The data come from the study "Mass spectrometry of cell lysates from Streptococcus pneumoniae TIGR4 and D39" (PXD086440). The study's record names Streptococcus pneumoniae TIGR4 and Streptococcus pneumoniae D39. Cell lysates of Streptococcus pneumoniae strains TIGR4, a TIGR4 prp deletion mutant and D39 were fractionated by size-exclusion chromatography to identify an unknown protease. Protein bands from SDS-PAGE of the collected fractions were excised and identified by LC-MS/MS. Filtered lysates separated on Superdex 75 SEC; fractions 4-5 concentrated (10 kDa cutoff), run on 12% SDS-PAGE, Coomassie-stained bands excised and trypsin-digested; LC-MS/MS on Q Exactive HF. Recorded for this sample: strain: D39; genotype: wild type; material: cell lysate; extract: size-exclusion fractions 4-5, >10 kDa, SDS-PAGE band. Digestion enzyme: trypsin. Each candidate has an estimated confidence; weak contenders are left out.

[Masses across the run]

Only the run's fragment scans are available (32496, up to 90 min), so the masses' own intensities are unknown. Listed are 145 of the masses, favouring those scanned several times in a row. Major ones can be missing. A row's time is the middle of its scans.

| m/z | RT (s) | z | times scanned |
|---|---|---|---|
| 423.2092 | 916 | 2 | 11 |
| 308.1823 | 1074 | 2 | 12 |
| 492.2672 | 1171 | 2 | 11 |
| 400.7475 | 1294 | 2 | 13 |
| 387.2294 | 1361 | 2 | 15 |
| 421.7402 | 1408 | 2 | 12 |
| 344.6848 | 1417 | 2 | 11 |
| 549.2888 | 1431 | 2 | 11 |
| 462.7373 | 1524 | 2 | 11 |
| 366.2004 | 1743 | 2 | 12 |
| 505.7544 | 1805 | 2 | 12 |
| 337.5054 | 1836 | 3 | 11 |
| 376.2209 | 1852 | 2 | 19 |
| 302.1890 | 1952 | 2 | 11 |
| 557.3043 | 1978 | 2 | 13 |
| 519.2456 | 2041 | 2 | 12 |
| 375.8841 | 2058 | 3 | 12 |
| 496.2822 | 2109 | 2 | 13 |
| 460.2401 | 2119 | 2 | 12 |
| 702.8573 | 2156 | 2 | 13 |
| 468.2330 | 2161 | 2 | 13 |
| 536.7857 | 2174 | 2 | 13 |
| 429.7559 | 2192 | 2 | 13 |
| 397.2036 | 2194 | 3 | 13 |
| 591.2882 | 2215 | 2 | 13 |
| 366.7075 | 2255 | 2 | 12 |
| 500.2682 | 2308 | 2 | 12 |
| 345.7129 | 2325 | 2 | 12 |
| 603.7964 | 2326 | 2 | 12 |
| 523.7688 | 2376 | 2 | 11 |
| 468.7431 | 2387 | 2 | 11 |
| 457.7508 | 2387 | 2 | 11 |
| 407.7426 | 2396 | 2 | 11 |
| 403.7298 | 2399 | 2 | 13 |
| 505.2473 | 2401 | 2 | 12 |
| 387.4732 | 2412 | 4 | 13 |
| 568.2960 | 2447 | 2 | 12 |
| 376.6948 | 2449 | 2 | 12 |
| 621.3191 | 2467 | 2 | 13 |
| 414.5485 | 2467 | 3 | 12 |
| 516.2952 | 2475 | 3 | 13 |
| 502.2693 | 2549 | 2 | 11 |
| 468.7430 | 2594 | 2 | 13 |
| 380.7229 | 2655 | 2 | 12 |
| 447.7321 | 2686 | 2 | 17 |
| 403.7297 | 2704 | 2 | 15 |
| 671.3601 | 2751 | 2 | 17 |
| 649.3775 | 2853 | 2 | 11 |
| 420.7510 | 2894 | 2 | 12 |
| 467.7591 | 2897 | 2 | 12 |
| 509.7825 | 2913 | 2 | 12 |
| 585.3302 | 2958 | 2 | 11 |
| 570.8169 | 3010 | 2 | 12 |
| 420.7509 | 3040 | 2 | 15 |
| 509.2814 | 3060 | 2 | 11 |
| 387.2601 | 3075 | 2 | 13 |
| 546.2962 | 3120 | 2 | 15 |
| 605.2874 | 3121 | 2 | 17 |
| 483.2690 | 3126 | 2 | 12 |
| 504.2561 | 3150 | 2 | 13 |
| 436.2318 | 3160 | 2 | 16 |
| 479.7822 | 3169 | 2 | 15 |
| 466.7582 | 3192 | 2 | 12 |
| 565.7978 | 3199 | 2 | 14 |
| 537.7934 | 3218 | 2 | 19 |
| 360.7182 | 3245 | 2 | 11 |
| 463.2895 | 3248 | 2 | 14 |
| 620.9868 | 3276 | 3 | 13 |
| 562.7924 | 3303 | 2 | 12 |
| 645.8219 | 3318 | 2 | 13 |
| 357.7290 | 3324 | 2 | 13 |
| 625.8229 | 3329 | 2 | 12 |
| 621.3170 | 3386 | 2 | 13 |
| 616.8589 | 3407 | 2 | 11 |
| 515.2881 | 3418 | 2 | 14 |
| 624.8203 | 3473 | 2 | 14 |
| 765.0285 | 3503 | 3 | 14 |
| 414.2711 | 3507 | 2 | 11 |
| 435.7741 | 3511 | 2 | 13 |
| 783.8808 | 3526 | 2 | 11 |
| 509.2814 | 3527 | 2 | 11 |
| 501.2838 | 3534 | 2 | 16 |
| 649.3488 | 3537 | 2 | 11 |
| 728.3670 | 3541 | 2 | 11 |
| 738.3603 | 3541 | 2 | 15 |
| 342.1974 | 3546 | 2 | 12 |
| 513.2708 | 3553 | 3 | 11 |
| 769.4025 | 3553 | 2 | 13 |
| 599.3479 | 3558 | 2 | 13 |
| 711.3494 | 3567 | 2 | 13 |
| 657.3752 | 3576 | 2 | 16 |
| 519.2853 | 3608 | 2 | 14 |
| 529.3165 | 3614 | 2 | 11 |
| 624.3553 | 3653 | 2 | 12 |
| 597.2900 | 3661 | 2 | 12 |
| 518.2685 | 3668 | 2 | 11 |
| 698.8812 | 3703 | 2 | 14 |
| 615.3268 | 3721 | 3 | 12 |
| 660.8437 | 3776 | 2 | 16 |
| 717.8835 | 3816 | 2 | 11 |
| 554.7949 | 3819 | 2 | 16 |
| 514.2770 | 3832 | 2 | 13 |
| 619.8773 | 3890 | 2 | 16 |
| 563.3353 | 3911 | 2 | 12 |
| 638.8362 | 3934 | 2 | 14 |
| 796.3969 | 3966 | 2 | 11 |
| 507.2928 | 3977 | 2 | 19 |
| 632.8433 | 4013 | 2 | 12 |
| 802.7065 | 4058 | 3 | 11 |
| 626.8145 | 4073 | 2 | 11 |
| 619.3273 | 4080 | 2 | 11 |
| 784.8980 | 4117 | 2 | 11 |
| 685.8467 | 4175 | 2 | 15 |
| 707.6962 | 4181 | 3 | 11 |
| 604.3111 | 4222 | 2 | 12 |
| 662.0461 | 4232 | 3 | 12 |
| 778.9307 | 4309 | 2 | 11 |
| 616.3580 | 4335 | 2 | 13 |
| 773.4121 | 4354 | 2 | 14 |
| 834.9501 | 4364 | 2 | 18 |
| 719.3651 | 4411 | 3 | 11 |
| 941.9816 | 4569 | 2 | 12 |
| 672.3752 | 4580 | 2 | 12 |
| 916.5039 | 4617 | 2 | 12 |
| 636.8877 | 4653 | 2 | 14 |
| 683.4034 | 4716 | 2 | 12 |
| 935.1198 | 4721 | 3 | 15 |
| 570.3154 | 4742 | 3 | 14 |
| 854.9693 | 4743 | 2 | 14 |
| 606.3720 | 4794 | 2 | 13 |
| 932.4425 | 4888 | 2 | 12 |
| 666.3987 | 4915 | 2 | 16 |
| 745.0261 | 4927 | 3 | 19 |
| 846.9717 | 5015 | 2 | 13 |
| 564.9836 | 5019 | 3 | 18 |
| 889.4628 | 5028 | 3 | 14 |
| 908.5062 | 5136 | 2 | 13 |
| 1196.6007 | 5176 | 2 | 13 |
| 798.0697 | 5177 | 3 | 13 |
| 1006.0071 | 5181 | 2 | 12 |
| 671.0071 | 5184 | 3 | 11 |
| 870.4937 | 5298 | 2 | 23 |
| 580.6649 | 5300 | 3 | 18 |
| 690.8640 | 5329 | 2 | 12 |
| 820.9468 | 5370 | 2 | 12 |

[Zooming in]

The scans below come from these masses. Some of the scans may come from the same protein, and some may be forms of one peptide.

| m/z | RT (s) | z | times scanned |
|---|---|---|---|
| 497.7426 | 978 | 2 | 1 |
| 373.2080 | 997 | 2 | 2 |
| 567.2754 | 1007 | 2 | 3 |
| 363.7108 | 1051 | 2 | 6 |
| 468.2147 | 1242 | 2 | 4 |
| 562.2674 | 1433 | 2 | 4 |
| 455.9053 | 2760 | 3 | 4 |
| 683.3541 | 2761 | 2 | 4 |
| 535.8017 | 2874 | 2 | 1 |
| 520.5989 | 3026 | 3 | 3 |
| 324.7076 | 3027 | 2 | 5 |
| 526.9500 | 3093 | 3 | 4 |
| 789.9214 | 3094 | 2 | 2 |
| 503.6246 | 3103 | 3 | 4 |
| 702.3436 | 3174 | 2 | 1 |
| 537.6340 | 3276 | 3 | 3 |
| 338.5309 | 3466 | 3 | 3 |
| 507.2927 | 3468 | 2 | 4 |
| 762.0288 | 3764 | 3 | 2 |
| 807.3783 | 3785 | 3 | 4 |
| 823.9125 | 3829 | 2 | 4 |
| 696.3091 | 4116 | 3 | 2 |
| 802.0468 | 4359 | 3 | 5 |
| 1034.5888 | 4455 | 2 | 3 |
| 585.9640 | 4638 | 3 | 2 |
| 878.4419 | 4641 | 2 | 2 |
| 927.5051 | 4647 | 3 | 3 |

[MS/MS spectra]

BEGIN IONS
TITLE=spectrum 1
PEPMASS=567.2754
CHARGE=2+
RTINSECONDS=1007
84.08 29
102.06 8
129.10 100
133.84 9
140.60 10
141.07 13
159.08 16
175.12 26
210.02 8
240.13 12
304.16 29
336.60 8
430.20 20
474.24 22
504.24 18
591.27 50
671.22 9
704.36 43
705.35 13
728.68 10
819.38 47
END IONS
Peak identities:
- 175.12: y(1) +R
- 304.16: y(2) +E
- 504.24: y(4) +AE
- 591.27: y(5) +S
- 819.38: y(7) +DL
- 474.24: y(8)^2 +K
- 159.08: a(2)
- 84.08: Imm-K-NH3
- 102.06: Imm-E
Peptide call: GEKDLSAEER (very high)
Protein: DNA-directed RNA polymerase subunit beta (rpoB, Q97NQ7)

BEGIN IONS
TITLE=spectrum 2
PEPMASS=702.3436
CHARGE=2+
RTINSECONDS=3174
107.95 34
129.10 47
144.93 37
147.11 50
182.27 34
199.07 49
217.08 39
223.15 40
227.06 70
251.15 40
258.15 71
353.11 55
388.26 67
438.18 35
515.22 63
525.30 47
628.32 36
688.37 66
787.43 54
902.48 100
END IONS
Peak identities:
- 147.11: y(1) +K
- 388.26: y(3) +IQ
- 688.37: y(5) +YH
- 902.48: y(7) +DV
- 129.10: y(1)-H2O
- 258.15: y(2)-NH3
- 227.06: b(2)-H2O
- 217.08: a(2)
- 251.15: int(HI)
- 515.22: int(DVYH)
Peptide call: EDGSLDVYHIQK (high)
Protein: DNA-directed RNA polymerase subunit beta (rpoB, Q97NQ7)

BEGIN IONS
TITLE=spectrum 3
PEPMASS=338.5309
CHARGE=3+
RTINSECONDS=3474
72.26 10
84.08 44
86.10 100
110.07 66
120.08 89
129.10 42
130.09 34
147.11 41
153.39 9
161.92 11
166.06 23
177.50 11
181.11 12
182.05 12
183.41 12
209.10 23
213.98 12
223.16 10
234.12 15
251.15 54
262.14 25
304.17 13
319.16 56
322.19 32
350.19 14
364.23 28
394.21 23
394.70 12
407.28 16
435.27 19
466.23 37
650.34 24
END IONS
Peak identities:
- 147.11: y(1) +K
- 262.14: y(2) +D
- 319.16: y(3) +G
- 466.23: y(4) +F
- 650.34: y(6) +AI
- 394.21: y(7)^2 +H
- 364.23: b(3) +LLH
- 435.27: b(4) +A
- 129.10: y(1)-H2O
- 130.09: y(1)-NH3
- 181.11: int(HA-CO)
- 209.10: int(HA)
- 223.16: int(LH-CO)
- 251.15: int(LH)
- 322.19: int(LHA)
- 84.08: Imm-K-NH3
- 86.10: Imm-L/I
- 110.07: Imm-H
- 120.08: Imm-F
Peptide call: LLHAIFGDK (very high)
Protein: DNA-directed RNA polymerase subunit beta (rpoB, Q97NQ7)

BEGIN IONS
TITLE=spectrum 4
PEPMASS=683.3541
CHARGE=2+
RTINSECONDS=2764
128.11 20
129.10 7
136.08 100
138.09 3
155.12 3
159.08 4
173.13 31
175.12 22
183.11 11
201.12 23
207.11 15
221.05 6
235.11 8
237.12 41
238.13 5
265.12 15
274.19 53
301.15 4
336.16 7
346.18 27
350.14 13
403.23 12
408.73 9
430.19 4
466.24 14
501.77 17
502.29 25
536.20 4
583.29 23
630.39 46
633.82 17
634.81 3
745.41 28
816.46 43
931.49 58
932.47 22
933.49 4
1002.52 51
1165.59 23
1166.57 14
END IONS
Peak identities:
- 175.12: y(1) +R
- 274.19: y(2) +V
- 403.23: y(3) +E
- 630.39: y(5) +KV
- 745.41: y(6) +D
- 816.46: y(7) +A
- 408.73: y(7)^2
- 931.49: y(8) +D
- 466.24: y(8)^2
- 1002.52: y(9) +A
- 501.77: y(9)^2
- 1165.59: y(10) +Y
- 583.29: y(10)^2
- 633.82: y(11)^2 +T
- 201.12: b(2) +VT
- 183.11: b(2)-H2O
- 346.18: b(3)-H2O
- 173.13: a(2)
- 207.11: int(YA-CO)
- 235.11: int(YA)
- 237.12: int(TY-CO)
- 265.12: int(TY)
- 336.16: int(TYA)
- 350.14: int(YAD)
- 136.08: Imm-Y
Peptide call: VTYADADKVEVR (very high)
Protein: DNA-directed RNA polymerase subunit beta (rpoB, Q97NQ7)

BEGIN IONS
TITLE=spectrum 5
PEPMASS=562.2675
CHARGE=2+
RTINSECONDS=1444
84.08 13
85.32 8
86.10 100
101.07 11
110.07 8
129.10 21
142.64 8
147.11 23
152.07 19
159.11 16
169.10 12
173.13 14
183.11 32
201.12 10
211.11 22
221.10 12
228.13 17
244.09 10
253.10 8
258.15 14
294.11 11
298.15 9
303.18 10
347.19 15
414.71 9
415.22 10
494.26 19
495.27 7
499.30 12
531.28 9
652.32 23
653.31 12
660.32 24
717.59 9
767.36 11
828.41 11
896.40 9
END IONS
Peak identities:
- 147.11: y(1) +K
- 347.19: y(3) +AE
- 494.26: y(4) +F
- 652.32: y(6) +GT
- 767.36: y(7) +D
- 896.40: y(8) +E
- 228.13: b(2) +LN
- 129.10: y(1)-H2O
- 258.15: y(2)-H2O
- 211.11: b(2)-NH3
- 244.09: int(NE)
- 84.08: Imm-K-NH3
- 86.10: Imm-L/I
Peptide call: LNEDGTFAEK (very high)
Protein: DNA-directed RNA polymerase subunit beta (rpoB, Q97NQ7)

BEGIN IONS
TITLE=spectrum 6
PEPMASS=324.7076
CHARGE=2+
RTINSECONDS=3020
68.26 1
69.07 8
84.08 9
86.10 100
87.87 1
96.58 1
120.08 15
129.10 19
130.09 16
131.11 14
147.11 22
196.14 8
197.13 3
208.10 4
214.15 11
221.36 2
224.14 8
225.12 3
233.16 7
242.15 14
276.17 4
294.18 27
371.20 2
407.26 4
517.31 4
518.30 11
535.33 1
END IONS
Peak identities: none
Peptide call: unassigned

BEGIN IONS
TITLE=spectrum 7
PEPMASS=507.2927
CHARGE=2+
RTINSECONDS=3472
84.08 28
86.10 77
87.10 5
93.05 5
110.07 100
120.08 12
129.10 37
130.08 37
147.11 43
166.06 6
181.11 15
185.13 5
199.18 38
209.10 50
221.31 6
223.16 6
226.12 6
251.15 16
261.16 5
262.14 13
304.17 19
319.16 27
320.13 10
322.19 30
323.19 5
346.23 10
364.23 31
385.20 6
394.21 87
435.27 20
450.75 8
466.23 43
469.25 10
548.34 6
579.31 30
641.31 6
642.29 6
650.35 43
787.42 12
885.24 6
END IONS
Same neutral mass as scan 3, in a different charge state and at about the same time. Recurring here: that scan's b(3), b(4), y(1), y(2), y(3), y(4), y(6) and y(7)^2.
Peak identities:
- 147.11: y(1) +K
- 262.14: y(2) +D
- 319.16: y(3) +G
- 466.23: y(4) +F
- 579.31: y(5) +I
- 650.35: y(6) +A
- 787.42: y(7) +H
- 394.21: y(7)^2
- 450.75: y(8)^2 +L
- 364.23: b(3) +LLH
- 435.27: b(4) +A
- 129.10: y(1)-H2O
- 385.20: y(7)-H2O^2
- 346.23: b(3)-H2O
- 199.18: a(2)
- 181.11: int(HA-CO)
- 185.13: int(AI)
- 209.10: int(HA)
- 223.16: int(LH-CO)
- 251.15: int(LH)
- 322.19: int(LHA)
- 84.08: Imm-K-NH3
- 86.10: Imm-L/I
- 110.07: Imm-H
- 120.08: Imm-F
- 87.10: Imm-L/I isotope
Peptide call: LLHAIFGDK (very high)
Protein: DNA-directed RNA polymerase subunit beta (rpoB, Q97NQ7)

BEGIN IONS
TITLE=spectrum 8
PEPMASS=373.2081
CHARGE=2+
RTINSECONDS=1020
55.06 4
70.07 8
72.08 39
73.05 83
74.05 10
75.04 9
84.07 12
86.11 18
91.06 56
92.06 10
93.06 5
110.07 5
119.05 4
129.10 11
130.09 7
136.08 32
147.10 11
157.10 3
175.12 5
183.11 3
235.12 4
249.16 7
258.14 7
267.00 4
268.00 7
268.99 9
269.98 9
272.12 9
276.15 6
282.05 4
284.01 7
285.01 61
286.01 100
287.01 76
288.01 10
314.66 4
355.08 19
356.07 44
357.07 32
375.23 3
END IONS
Peak identities:
- 276.15: y(2) +EK
- 375.23: y(3) +V
- 157.10: b(2) +VG
- 272.12: b(3) +D
- 130.09: y(1)-NH3
- 258.14: y(2)-H2O
- 129.10: a(2)
- 72.08: Imm-V
Peptide call: VGDVVEK (high)
Protein: DNA-directed RNA polymerase subunit beta (rpoB, Q97NQ7)

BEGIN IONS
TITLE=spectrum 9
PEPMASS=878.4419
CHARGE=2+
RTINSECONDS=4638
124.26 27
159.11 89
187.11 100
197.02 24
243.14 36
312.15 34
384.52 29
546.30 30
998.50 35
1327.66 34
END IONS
Peak identities:
- 546.30: y(5)
- 998.50: y(9)
- 1327.66: y(12) +SIE
- 187.11: b(2) +SV
- 159.11: a(2)
- 243.14: int(IE)
Peptide call: SVIESIESHLDGDLNK (high)
Protein: DNA-directed RNA polymerase subunit beta (rpoB, Q97NQ7)

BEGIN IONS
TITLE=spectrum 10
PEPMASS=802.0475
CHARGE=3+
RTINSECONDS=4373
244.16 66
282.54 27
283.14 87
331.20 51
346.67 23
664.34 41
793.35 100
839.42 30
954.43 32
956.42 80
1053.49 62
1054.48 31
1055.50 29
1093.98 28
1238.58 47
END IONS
Peak identities:
- 244.16: y(2) +PK
- 331.20: y(3) +S
- 954.43: y(8)
- 793.35: b(7)
- 956.42: b(8) +Y
- 1053.49: b(9) +P
- 283.14: int(PAN)
Peptide call: HQGVNQEYPANIVDYMDVSPK (high)
Protein: DNA-directed RNA polymerase subunit beta (rpoB, Q97NQ7)

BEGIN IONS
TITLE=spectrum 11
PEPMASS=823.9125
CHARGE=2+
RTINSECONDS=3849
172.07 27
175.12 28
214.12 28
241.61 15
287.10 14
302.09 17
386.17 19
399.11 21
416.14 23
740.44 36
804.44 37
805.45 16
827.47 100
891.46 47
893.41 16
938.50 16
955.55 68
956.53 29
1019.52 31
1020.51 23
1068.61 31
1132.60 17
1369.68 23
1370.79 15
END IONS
Peak identities:
- 175.12: y(1) +R
- 804.44: y(7)
- 891.46: y(8) +S
- 1019.52: y(9) +Q
- 1132.60: y(10) +L
- 214.12: b(2) +VN
- 386.17: b(4) +GD
- 740.44: y(7)-CH4SO
- 827.47: y(8)-CH4SO
- 1068.61: y(10)-CH4SO
- 287.10: int(NGD)
- 302.09: int(GDE)
- 416.14: int(NGDE)
Peptide call: VNGDELQSGVNM[Oxidation]LVR (very high)
Protein: DNA-directed RNA polymerase subunit beta (rpoB, Q97NQ7)

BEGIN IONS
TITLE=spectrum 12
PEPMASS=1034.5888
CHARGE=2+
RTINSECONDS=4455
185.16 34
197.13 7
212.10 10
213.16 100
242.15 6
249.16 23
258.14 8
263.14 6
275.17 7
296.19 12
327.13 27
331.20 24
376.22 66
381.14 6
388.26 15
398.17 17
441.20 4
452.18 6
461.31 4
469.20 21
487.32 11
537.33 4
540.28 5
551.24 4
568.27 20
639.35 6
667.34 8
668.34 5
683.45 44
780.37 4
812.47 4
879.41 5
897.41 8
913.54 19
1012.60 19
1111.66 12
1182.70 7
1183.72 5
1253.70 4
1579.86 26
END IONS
Peak identities:
- 275.17: y(2) +QK
- 388.26: y(3) +L
- 487.32: y(4) +V
- 683.45: y(6) +PV
- 812.47: y(7) +E
- 913.54: y(8) +T
- 1012.60: y(9) +V
- 1111.66: y(10) +V
- 1182.70: y(11) +A
- 1579.86: y(15)
- 213.16: b(2) +IV
- 376.22: b(3) +Y
- 258.14: y(2)-NH3
- 185.16: a(2)
- 197.13: int(PV)
- 212.10: int(PN)
- 242.15: int(LQ)
- 296.19: int(PVV)
- 327.13: int(PND)
- 398.17: int(PNDA)
- 469.20: int(PNDAA)
- 568.27: int(PNDAAV)
Peptide call: IVYIPNDAAVVTEPVVLQK (very high)
Protein: DNA-directed RNA polymerase subunit beta (rpoB, Q97NQ7)

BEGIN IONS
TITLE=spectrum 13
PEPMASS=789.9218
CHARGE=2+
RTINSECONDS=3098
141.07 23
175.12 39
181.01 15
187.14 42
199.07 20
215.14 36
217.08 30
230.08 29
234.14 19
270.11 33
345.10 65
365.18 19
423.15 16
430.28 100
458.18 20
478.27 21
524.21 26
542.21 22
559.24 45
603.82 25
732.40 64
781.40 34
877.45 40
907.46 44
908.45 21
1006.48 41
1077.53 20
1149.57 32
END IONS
Peak identities:
- 175.12: y(1) +R
- 430.28: y(4) +GVV
- 907.46: y(9)
- 732.40: y(14)^2
- 217.08: b(2) +DT
- 1149.57: b(11)
- 199.07: b(2)-H2O
- 781.40: parent-NH3^2
Peptide call: DTSLRVPHGADGVVR (high)
Protein: DNA-directed RNA polymerase subunit beta (rpoB, Q97NQ7)
Likely also present: ASETDAEAQAELMSK (2+), giving y(3) 365.18, y(4) 478.27, y(8) 877.45, y(9) 1006.48, y(10) 1077.53

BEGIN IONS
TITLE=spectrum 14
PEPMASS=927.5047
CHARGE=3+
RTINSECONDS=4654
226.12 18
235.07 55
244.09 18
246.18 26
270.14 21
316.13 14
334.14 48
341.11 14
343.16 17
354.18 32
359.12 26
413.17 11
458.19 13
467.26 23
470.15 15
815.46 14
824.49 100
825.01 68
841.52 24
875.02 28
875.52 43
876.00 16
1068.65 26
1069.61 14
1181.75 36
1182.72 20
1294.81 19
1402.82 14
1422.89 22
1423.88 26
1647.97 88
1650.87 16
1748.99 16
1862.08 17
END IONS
Peak identities:
- 246.18: y(2) +VK
- 841.52: y(8)
- 1068.65: y(10) +NI
- 1181.75: y(11) +I
- 1294.81: y(12) +I
- 1422.89: y(13) +Q
- 1647.97: y(15) +PQ
- 824.49: y(15)^2
- 875.02: y(16)^2 +T
- 1862.08: y(17) +L
- 235.07: b(2) +M[Oxidation]S
- 334.14: b(3) +V
- 270.14: b(3)-CH4SO
- 316.13: b(3)-H2O
- 226.12: int(PQ)
- 341.11: int(DNE-H2O)
- 354.18: int(PQQ)
- 359.12: int(DNE)
- 458.19: int(DNEV)
- 467.26: int(PQQI)
- 875.52: y(16)^2 isotope
Peptide call: M[Oxidation]SVQDNEVLTPQQIINIRPVTAAVK (high)
Protein: DNA-directed RNA polymerase subunit beta (rpoB, Q97NQ7)

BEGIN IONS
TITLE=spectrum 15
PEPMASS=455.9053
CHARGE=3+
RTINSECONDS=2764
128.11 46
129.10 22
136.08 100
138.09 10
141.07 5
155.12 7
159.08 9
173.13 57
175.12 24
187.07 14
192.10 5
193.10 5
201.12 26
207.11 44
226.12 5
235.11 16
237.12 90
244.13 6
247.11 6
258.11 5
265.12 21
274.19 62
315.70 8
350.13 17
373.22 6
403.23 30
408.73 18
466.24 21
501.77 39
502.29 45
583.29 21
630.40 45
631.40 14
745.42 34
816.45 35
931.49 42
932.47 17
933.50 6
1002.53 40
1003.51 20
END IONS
Same neutral mass as scan 4, at another charge and at about the same time. Recurring here: scan 4's y(6), y(7), y(7)^2, y(8), y(8)^2, y(9), y(9)^2 and y(10)^2.
Peak identities:
- 175.12: y(1) +R
- 274.19: y(2) +V
- 403.23: y(3) +E
- 502.29: y(4) +V
- 630.40: y(5) +K
- 315.70: y(5)^2
- 745.42: y(6) +D
- 373.22: y(6)^2
- 816.45: y(7) +A
- 408.73: y(7)^2
- 931.49: y(8) +D
- 466.24: y(8)^2
- 1002.53: y(9) +A
- 501.77: y(9)^2
- 583.29: y(10)^2 +Y
- 201.12: b(2) +VT
- 173.13: a(2)
- 159.08: int(AD-CO)
- 187.07: int(AD)
- 207.11: int(YA-CO)
- 235.11: int(YA)
- 237.12: int(TY-CO)
- 244.13: int(DK)
- 247.11: int(TY-H2O)
- 258.11: int(ADA)
- 265.12: int(TY)
- 350.13: int(YAD)
- 136.08: Imm-Y
Peptide call: VTYADADKVEVR (very high)
Protein: DNA-directed RNA polymerase subunit beta (rpoB, Q97NQ7)

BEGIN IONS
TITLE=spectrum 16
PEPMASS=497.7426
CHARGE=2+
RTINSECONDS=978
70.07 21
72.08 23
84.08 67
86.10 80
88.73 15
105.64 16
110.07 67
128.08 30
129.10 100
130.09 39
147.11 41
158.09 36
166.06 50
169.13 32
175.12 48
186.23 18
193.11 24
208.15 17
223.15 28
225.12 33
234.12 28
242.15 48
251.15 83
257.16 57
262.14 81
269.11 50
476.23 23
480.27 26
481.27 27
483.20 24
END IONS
Peak identities:
- 147.11: y(1) +K
- 262.14: y(2) +D
- 476.23: y(4) +VD
- 251.15: b(2) +LH
- 129.10: y(1)-H2O
- 130.09: y(1)-NH3
- 223.15: a(2)
- 483.20: int(HMVD)
- 72.08: Imm-V
- 84.08: Imm-K-NH3
- 86.10: Imm-L/I
- 110.07: Imm-H
Peptide call: LHHMVDDK (high)
Protein: DNA-directed RNA polymerase subunit beta (rpoB, Q97NQ7)

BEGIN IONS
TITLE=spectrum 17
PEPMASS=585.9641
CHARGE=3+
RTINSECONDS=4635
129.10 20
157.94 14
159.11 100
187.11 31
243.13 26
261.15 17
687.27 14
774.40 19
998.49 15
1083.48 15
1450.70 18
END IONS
Peak identities:
- 261.15: y(2) +NK
- 774.40: y(7)
- 998.49: y(9) +SH
- 187.11: b(2) +SV
- 129.10: y(1)-H2O
- 159.11: a(2)
- 243.13: int(IE)
Peptide call: SVIESIESHLDGDLNK (high)
Protein: DNA-directed RNA polymerase subunit beta (rpoB, Q97NQ7)

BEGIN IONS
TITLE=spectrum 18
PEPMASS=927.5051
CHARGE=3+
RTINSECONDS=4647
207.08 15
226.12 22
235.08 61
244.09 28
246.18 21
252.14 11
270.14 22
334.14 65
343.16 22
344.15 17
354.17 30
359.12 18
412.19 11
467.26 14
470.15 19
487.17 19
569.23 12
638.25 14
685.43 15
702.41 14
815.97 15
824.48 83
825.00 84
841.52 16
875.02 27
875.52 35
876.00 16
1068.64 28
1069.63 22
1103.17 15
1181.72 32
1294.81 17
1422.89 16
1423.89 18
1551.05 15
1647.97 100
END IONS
Same precursor as scan 14 and at about the same time. The peaks in common include scan 14's y(8), y(10), y(11), y(12), y(13), y(15), y(15)^2 and y(16)^2.
Peak identities:
- 246.18: y(2) +VK
- 685.43: y(7)
- 841.52: y(8) +R
- 1068.64: y(10) +NI
- 1181.72: y(11) +I
- 1294.81: y(12) +I
- 1422.89: y(13) +Q
- 1647.97: y(15) +PQ
- 824.48: y(15)^2
- 875.02: y(16)^2 +T
- 235.08: b(2) +M[Oxidation]S
- 334.14: b(3) +V
- 815.97: y(15)-NH3^2
- 270.14: b(3)-CH4SO
- 207.08: a(2)
- 226.12: int(PQ)
- 244.09: int(QD)
- 343.16: int(VQD)
- 354.17: int(PQQ)
- 359.12: int(DNE)
- 467.26: int(PQQI)
- 487.17: int(QDNE)
- 875.52: y(16)^2 isotope
- 1423.89: y(13) isotope
Peptide call: M[Oxidation]SVQDNEVLTPQQIINIRPVTAAVK (high)
Protein: DNA-directed RNA polymerase subunit beta (rpoB, Q97NQ7)

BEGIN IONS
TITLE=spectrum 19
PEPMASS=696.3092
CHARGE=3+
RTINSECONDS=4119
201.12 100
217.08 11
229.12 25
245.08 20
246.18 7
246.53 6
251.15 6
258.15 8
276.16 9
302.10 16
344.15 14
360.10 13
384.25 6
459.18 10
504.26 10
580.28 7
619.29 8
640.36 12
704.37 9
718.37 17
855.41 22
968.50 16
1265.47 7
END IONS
Peak identities:
- 276.16: y(2) +EK
- 504.26: y(4) +DL
- 619.29: y(5) +D
- 718.37: y(6) +V
- 855.41: y(7) +H
- 968.50: y(8) +I
- 229.12: b(2) +DL
- 344.15: b(3) +D
- 258.15: y(2)-H2O
- 201.12: a(2)
- 251.15: int(IH)
- 302.10: int(DEG)
- 360.10: int(DED)
Peptide call: DLDEGMDEDVIHVDDLEK (high)
Protein: DNA-directed RNA polymerase subunit beta (rpoB, Q97NQ7)

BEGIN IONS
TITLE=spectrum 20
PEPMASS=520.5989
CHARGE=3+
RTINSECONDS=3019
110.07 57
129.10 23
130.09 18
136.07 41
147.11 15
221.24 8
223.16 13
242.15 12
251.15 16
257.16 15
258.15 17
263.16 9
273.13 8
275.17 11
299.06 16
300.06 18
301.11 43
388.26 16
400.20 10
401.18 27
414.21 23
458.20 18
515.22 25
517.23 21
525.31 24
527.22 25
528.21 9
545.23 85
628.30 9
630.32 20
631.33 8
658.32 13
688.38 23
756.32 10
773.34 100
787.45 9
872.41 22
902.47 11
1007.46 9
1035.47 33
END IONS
Compared with scan 2, the neutral mass is about 156.10 Da heavier. Recurring here: scan 2's y(1), y(3), y(5) and y(7).
Peak identities:
- 147.11: y(1) +K
- 275.17: y(2) +Q
- 388.26: y(3) +I
- 525.31: y(4) +H
- 263.16: y(4)^2
- 688.38: y(5) +Y
- 787.45: y(6) +V
- 902.47: y(7) +D
- 401.18: b(3) +RED
- 458.20: b(4) +G
- 545.23: b(5) +S
- 658.32: b(6) +L
- 773.34: b(7) +D
- 872.41: b(8) +V
- 1035.47: b(9) +Y
- 129.10: y(1)-H2O
- 130.09: y(1)-NH3
- 257.16: y(2)-H2O
- 258.15: y(2)-NH3
- 527.22: b(5)-H2O
- 528.21: b(5)-NH3
- 756.32: b(7)-NH3
- 517.23: a(5)
- 630.32: a(6)
- 223.16: int(HI-CO)
- 242.15: int(IQ)
- 251.15: int(HI)
- 400.20: int(VYH)
- 414.21: int(YHI)
- 515.22: int(DVYH)
- 110.07: Imm-H
- 136.07: Imm-Y
Peptide call: REDGSLDVYHIQK (very high)
Protein: DNA-directed RNA polymerase subunit beta (rpoB, Q97NQ7)

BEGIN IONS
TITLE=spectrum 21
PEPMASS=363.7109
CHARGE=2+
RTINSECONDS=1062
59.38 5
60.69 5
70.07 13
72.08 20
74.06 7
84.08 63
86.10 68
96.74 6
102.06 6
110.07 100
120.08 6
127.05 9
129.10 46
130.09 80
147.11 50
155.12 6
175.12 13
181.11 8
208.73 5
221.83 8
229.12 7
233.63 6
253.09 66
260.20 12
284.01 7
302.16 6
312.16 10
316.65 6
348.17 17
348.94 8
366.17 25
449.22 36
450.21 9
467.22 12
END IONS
Peak identities: none
Peptide call: none found

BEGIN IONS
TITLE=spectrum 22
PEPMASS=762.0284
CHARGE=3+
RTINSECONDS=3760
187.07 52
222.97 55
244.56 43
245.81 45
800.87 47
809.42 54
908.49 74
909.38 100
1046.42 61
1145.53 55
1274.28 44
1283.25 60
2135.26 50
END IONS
Peak identities:
- 909.38: y(9)
- 1046.42: y(10) +H
- 1145.53: y(11) +V
Peptide call: AAGENEIIQNVVHGSDSEESAK (low)
Protein: Nucleoside diphosphate kinase (ndk, Q04IK8), if the peptide is right

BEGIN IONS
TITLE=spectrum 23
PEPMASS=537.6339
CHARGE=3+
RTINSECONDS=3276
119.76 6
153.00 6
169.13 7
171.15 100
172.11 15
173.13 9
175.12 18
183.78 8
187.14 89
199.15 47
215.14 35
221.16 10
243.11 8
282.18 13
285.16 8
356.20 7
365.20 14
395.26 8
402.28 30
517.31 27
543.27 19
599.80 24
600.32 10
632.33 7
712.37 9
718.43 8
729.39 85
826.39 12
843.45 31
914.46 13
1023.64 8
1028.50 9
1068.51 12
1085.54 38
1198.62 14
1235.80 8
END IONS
Peak identities:
- 175.12: y(1) +R
- 402.28: y(3) +KV
- 517.31: y(4) +D
- 632.33: y(5) +D
- 729.39: y(6) +P
- 365.20: y(6)^2
- 914.46: y(8) +AN
- 1028.50: y(9) +N
- 1085.54: y(10) +G
- 543.27: y(10)^2
- 1198.62: y(11) +I
- 599.80: y(11)^2
- 712.37: y(6)-NH3
- 356.20: y(6)-H2O^2
- 826.39: y(7)-NH3
- 1068.51: y(10)-NH3
- 282.18: b(3)-H2O
- 395.26: b(4)-H2O
- 171.15: a(2)
- 243.11: int(GNA)
- 285.16: int(IGN)
Peptide call: VVTIIGNANPDDKVR (very high)
Protein: DNA-directed RNA polymerase subunit beta (rpoB, Q97NQ7)

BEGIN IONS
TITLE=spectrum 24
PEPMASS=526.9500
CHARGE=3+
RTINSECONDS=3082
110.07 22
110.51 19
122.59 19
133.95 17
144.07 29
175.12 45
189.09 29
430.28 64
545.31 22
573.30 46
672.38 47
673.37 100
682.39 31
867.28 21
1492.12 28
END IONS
Peak identities:
- 175.12: y(1) +R
- 430.28: y(4) +GVV
- 545.31: y(5) +D
- 673.37: y(7) +GA
- 573.30: b(5)
- 672.38: b(6) +V
- 189.09: a(2)
- 110.07: Imm-H
Peptide call: DTSLRVPHGADGVVR (high)
Protein: DNA-directed RNA polymerase subunit beta (rpoB, Q97NQ7)

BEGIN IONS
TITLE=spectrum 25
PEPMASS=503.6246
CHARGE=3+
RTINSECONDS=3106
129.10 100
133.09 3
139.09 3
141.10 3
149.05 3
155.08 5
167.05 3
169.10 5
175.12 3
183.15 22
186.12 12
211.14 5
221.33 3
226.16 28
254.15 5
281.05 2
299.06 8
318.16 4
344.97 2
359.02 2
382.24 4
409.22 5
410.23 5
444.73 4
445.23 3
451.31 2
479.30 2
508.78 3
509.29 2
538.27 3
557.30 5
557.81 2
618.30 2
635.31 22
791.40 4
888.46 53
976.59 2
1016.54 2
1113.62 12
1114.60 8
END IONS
Peak identities:
- 175.12: y(1) +R
- 409.22: y(3) +SF
- 538.27: y(4) +E
- 635.31: y(5) +P
- 318.16: y(5)^2
- 791.40: y(7) +GV
- 888.46: y(8) +P
- 444.73: y(8)^2
- 1016.54: y(9) +K
- 508.78: y(9)^2
- 1113.62: y(10) +P
- 557.30: y(10)^2
- 186.12: b(2) +GK
- 169.10: b(2)-NH3
- 133.09: b(3)-H2O^2
- 254.15: int(PGV)
- 382.24: int(KPGV)
Peptide call: GKPIPKPGVPESFR (very high)
Protein: DNA-directed RNA polymerase subunit beta (rpoB, Q97NQ7)

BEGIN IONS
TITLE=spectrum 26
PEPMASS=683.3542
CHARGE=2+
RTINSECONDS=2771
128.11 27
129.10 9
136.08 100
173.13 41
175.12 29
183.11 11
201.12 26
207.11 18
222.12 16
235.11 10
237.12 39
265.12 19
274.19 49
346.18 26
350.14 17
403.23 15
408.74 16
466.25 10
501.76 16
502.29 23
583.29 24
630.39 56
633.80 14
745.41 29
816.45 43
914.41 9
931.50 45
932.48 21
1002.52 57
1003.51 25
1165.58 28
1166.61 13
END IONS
Same precursor as scan 4 and at about the same time. The peaks in common include scan 4's y(7), y(7)^2, y(8), y(8)^2, y(9), y(9)^2, y(10) and y(10)^2.
Peak identities:
- 175.12: y(1) +R
- 274.19: y(2) +V
- 403.23: y(3) +E
- 630.39: y(5) +KV
- 745.41: y(6) +D
- 816.45: y(7) +A
- 408.74: y(7)^2
- 931.50: y(8) +D
- 466.25: y(8)^2
- 1002.52: y(9) +A
- 501.76: y(9)^2
- 1165.58: y(10) +Y
- 583.29: y(10)^2
- 201.12: b(2) +VT
- 183.11: b(2)-H2O
- 346.18: b(3)-H2O
- 173.13: a(2)
- 207.11: int(YA-CO)
- 235.11: int(YA)
- 237.12: int(TY-CO)
- 265.12: int(TY)
- 350.14: int(YAD)
- 136.08: Imm-Y
Peptide call: VTYADADKVEVR (very high)
Protein: DNA-directed RNA polymerase subunit beta (rpoB, Q97NQ7)

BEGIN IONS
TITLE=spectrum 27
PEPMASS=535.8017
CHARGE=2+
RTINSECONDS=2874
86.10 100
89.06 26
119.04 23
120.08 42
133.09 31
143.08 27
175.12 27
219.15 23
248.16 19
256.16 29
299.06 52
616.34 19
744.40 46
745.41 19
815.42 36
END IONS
Peak identities:
- 175.12: y(1) +R
- 616.34: y(5)
- 744.40: y(7) +GA
- 815.42: y(8) +A
- 143.08: b(2) +AA
- 256.16: b(3) +L
- 86.10: Imm-L/I
Peptide call: AALAGAQEAIR (very high)
Protein: Methionine import ATP-binding protein MetN (metN, Q97T09)

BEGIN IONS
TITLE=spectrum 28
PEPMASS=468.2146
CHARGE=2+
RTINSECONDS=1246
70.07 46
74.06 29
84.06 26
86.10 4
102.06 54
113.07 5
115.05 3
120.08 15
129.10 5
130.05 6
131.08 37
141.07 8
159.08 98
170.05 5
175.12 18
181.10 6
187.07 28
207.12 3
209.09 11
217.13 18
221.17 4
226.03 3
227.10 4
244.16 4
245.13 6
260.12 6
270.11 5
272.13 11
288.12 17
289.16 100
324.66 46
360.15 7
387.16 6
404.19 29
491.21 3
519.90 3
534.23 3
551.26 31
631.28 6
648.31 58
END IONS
Peak identities:
- 175.12: y(1) +R
- 289.16: y(2) +N
- 404.19: y(3) +D
- 551.26: y(4) +F
- 648.31: y(5) +P
- 324.66: y(5)^2
- 159.08: b(2) +TG
- 288.12: b(3) +E
- 272.13: y(2)-NH3
- 387.16: y(3)-NH3
- 534.23: y(4)-NH3
- 631.28: y(5)-NH3
- 141.07: b(2)-H2O
- 270.11: b(3)-H2O
- 74.06: a(1)
- 131.08: a(2)
- 260.12: a(3)
- 187.07: int(GE)
- 209.09: int(EP-H2O)
- 217.13: int(PF-CO)
- 227.10: int(EP)
- 245.13: int(PF)
- 360.15: int(PFD)
- 70.07: Imm-P
- 102.06: Imm-E
- 120.08: Imm-F
Peptide call: TGEPFDNR (very high)
Protein: DNA-directed RNA polymerase subunit beta (rpoB, Q97NQ7)

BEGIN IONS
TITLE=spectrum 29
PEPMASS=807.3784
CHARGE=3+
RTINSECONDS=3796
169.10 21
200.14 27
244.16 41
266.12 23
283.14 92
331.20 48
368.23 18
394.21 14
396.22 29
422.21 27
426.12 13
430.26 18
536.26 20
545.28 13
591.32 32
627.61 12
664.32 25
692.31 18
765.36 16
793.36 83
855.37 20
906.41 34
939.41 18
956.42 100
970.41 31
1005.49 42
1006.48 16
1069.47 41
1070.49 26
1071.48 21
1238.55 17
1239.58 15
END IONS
Against scan 10, the neutral mass is about 15.99 Da heavier. Recurring here: that scan's b(7), b(8), y(2) and y(3). Moved by the same mass: that scan's y(8) to 970.41.
Peak identities:
- 244.16: y(2) +PK
- 331.20: y(3) +S
- 430.26: y(4) +V
- 970.41: y(8)
- 266.12: b(2) +HQ
- 422.21: b(4) +GV
- 536.26: b(5) +N
- 664.32: b(6) +Q
- 793.36: b(7) +E
- 956.42: b(8) +Y
- 1238.55: b(11) +PAN
- 1005.49: y(9)-CH4SO
- 939.41: b(8)-NH3
- 765.36: a(7)
- 169.10: int(PA)
- 283.14: int(PAN)
Peptide call: HQGVNQEYPANIVDYM[Oxidation]DVSPK (very high)
Protein: DNA-directed RNA polymerase subunit beta (rpoB, Q97NQ7)

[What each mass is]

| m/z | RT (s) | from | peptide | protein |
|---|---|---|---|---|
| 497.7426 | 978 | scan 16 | LHHMVDDK | rpoB |
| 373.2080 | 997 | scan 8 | VGDVVEK | rpoB |
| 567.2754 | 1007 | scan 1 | GEKDLSAEER | rpoB |
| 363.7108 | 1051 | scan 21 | unknown | - |
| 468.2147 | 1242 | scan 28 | TGEPFDNR | rpoB |
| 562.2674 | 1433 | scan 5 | LNEDGTFAEK | rpoB |
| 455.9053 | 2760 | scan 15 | VTYADADKVEVR | rpoB |
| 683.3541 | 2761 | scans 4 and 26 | VTYADADKVEVR | rpoB |
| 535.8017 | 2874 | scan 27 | AALAGAQEAIR | metN |
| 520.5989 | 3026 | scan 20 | REDGSLDVYHIQK | rpoB |
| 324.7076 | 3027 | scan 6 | unknown | - |
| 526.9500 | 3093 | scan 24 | DTSLRVPHGADGVVR | rpoB |
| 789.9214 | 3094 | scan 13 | DTSLRVPHGADGVVR | rpoB |
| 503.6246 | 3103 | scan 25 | GKPIPKPGVPESFR | rpoB |
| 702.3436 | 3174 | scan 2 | EDGSLDVYHIQK | rpoB |
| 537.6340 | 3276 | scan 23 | VVTIIGNANPDDKVR | rpoB |
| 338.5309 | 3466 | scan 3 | LLHAIFGDK | rpoB |
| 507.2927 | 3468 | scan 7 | LLHAIFGDK | rpoB |
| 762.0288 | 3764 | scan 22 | AAGENEIIQNVVHGSDSEESAK (uncertain) | ndk, if the peptide is right |
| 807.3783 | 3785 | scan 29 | HQGVNQEYPANIVDYM[Oxidation]DVSPK | rpoB |
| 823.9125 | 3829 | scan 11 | VNGDELQSGVNM[Oxidation]LVR | rpoB |
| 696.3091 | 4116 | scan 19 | DLDEGMDEDVIHVDDLEK | rpoB |
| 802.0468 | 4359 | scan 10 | HQGVNQEYPANIVDYMDVSPK | rpoB |
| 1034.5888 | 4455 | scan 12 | IVYIPNDAAVVTEPVVLQK | rpoB |
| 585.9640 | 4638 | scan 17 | SVIESIESHLDGDLNK | rpoB |
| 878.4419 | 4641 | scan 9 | SVIESIESHLDGDLNK | rpoB |
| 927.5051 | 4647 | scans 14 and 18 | M[Oxidation]SVQDNEVLTPQQIINIRPVTAAVK | rpoB |

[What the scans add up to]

- Scans 1, 2, 3, 4, 5, 7, 8, 9, 10, 11, 12, 13, 14, 15, 16, 17, 18, 19, 20, 23, 24, 25, 26, 28 and 29: 18 peptides of DNA-directed RNA polymerase subunit beta (rpoB, Q97NQ7). These scans cover residues 318-352, 364-378, 439-463, 585-594, 600-620, 686-710, 728-734, 846-864, 870-884, 892-906, 1018-1025, 1036-1043, 1112-1125 and 1152-1169 of its 1203 residues.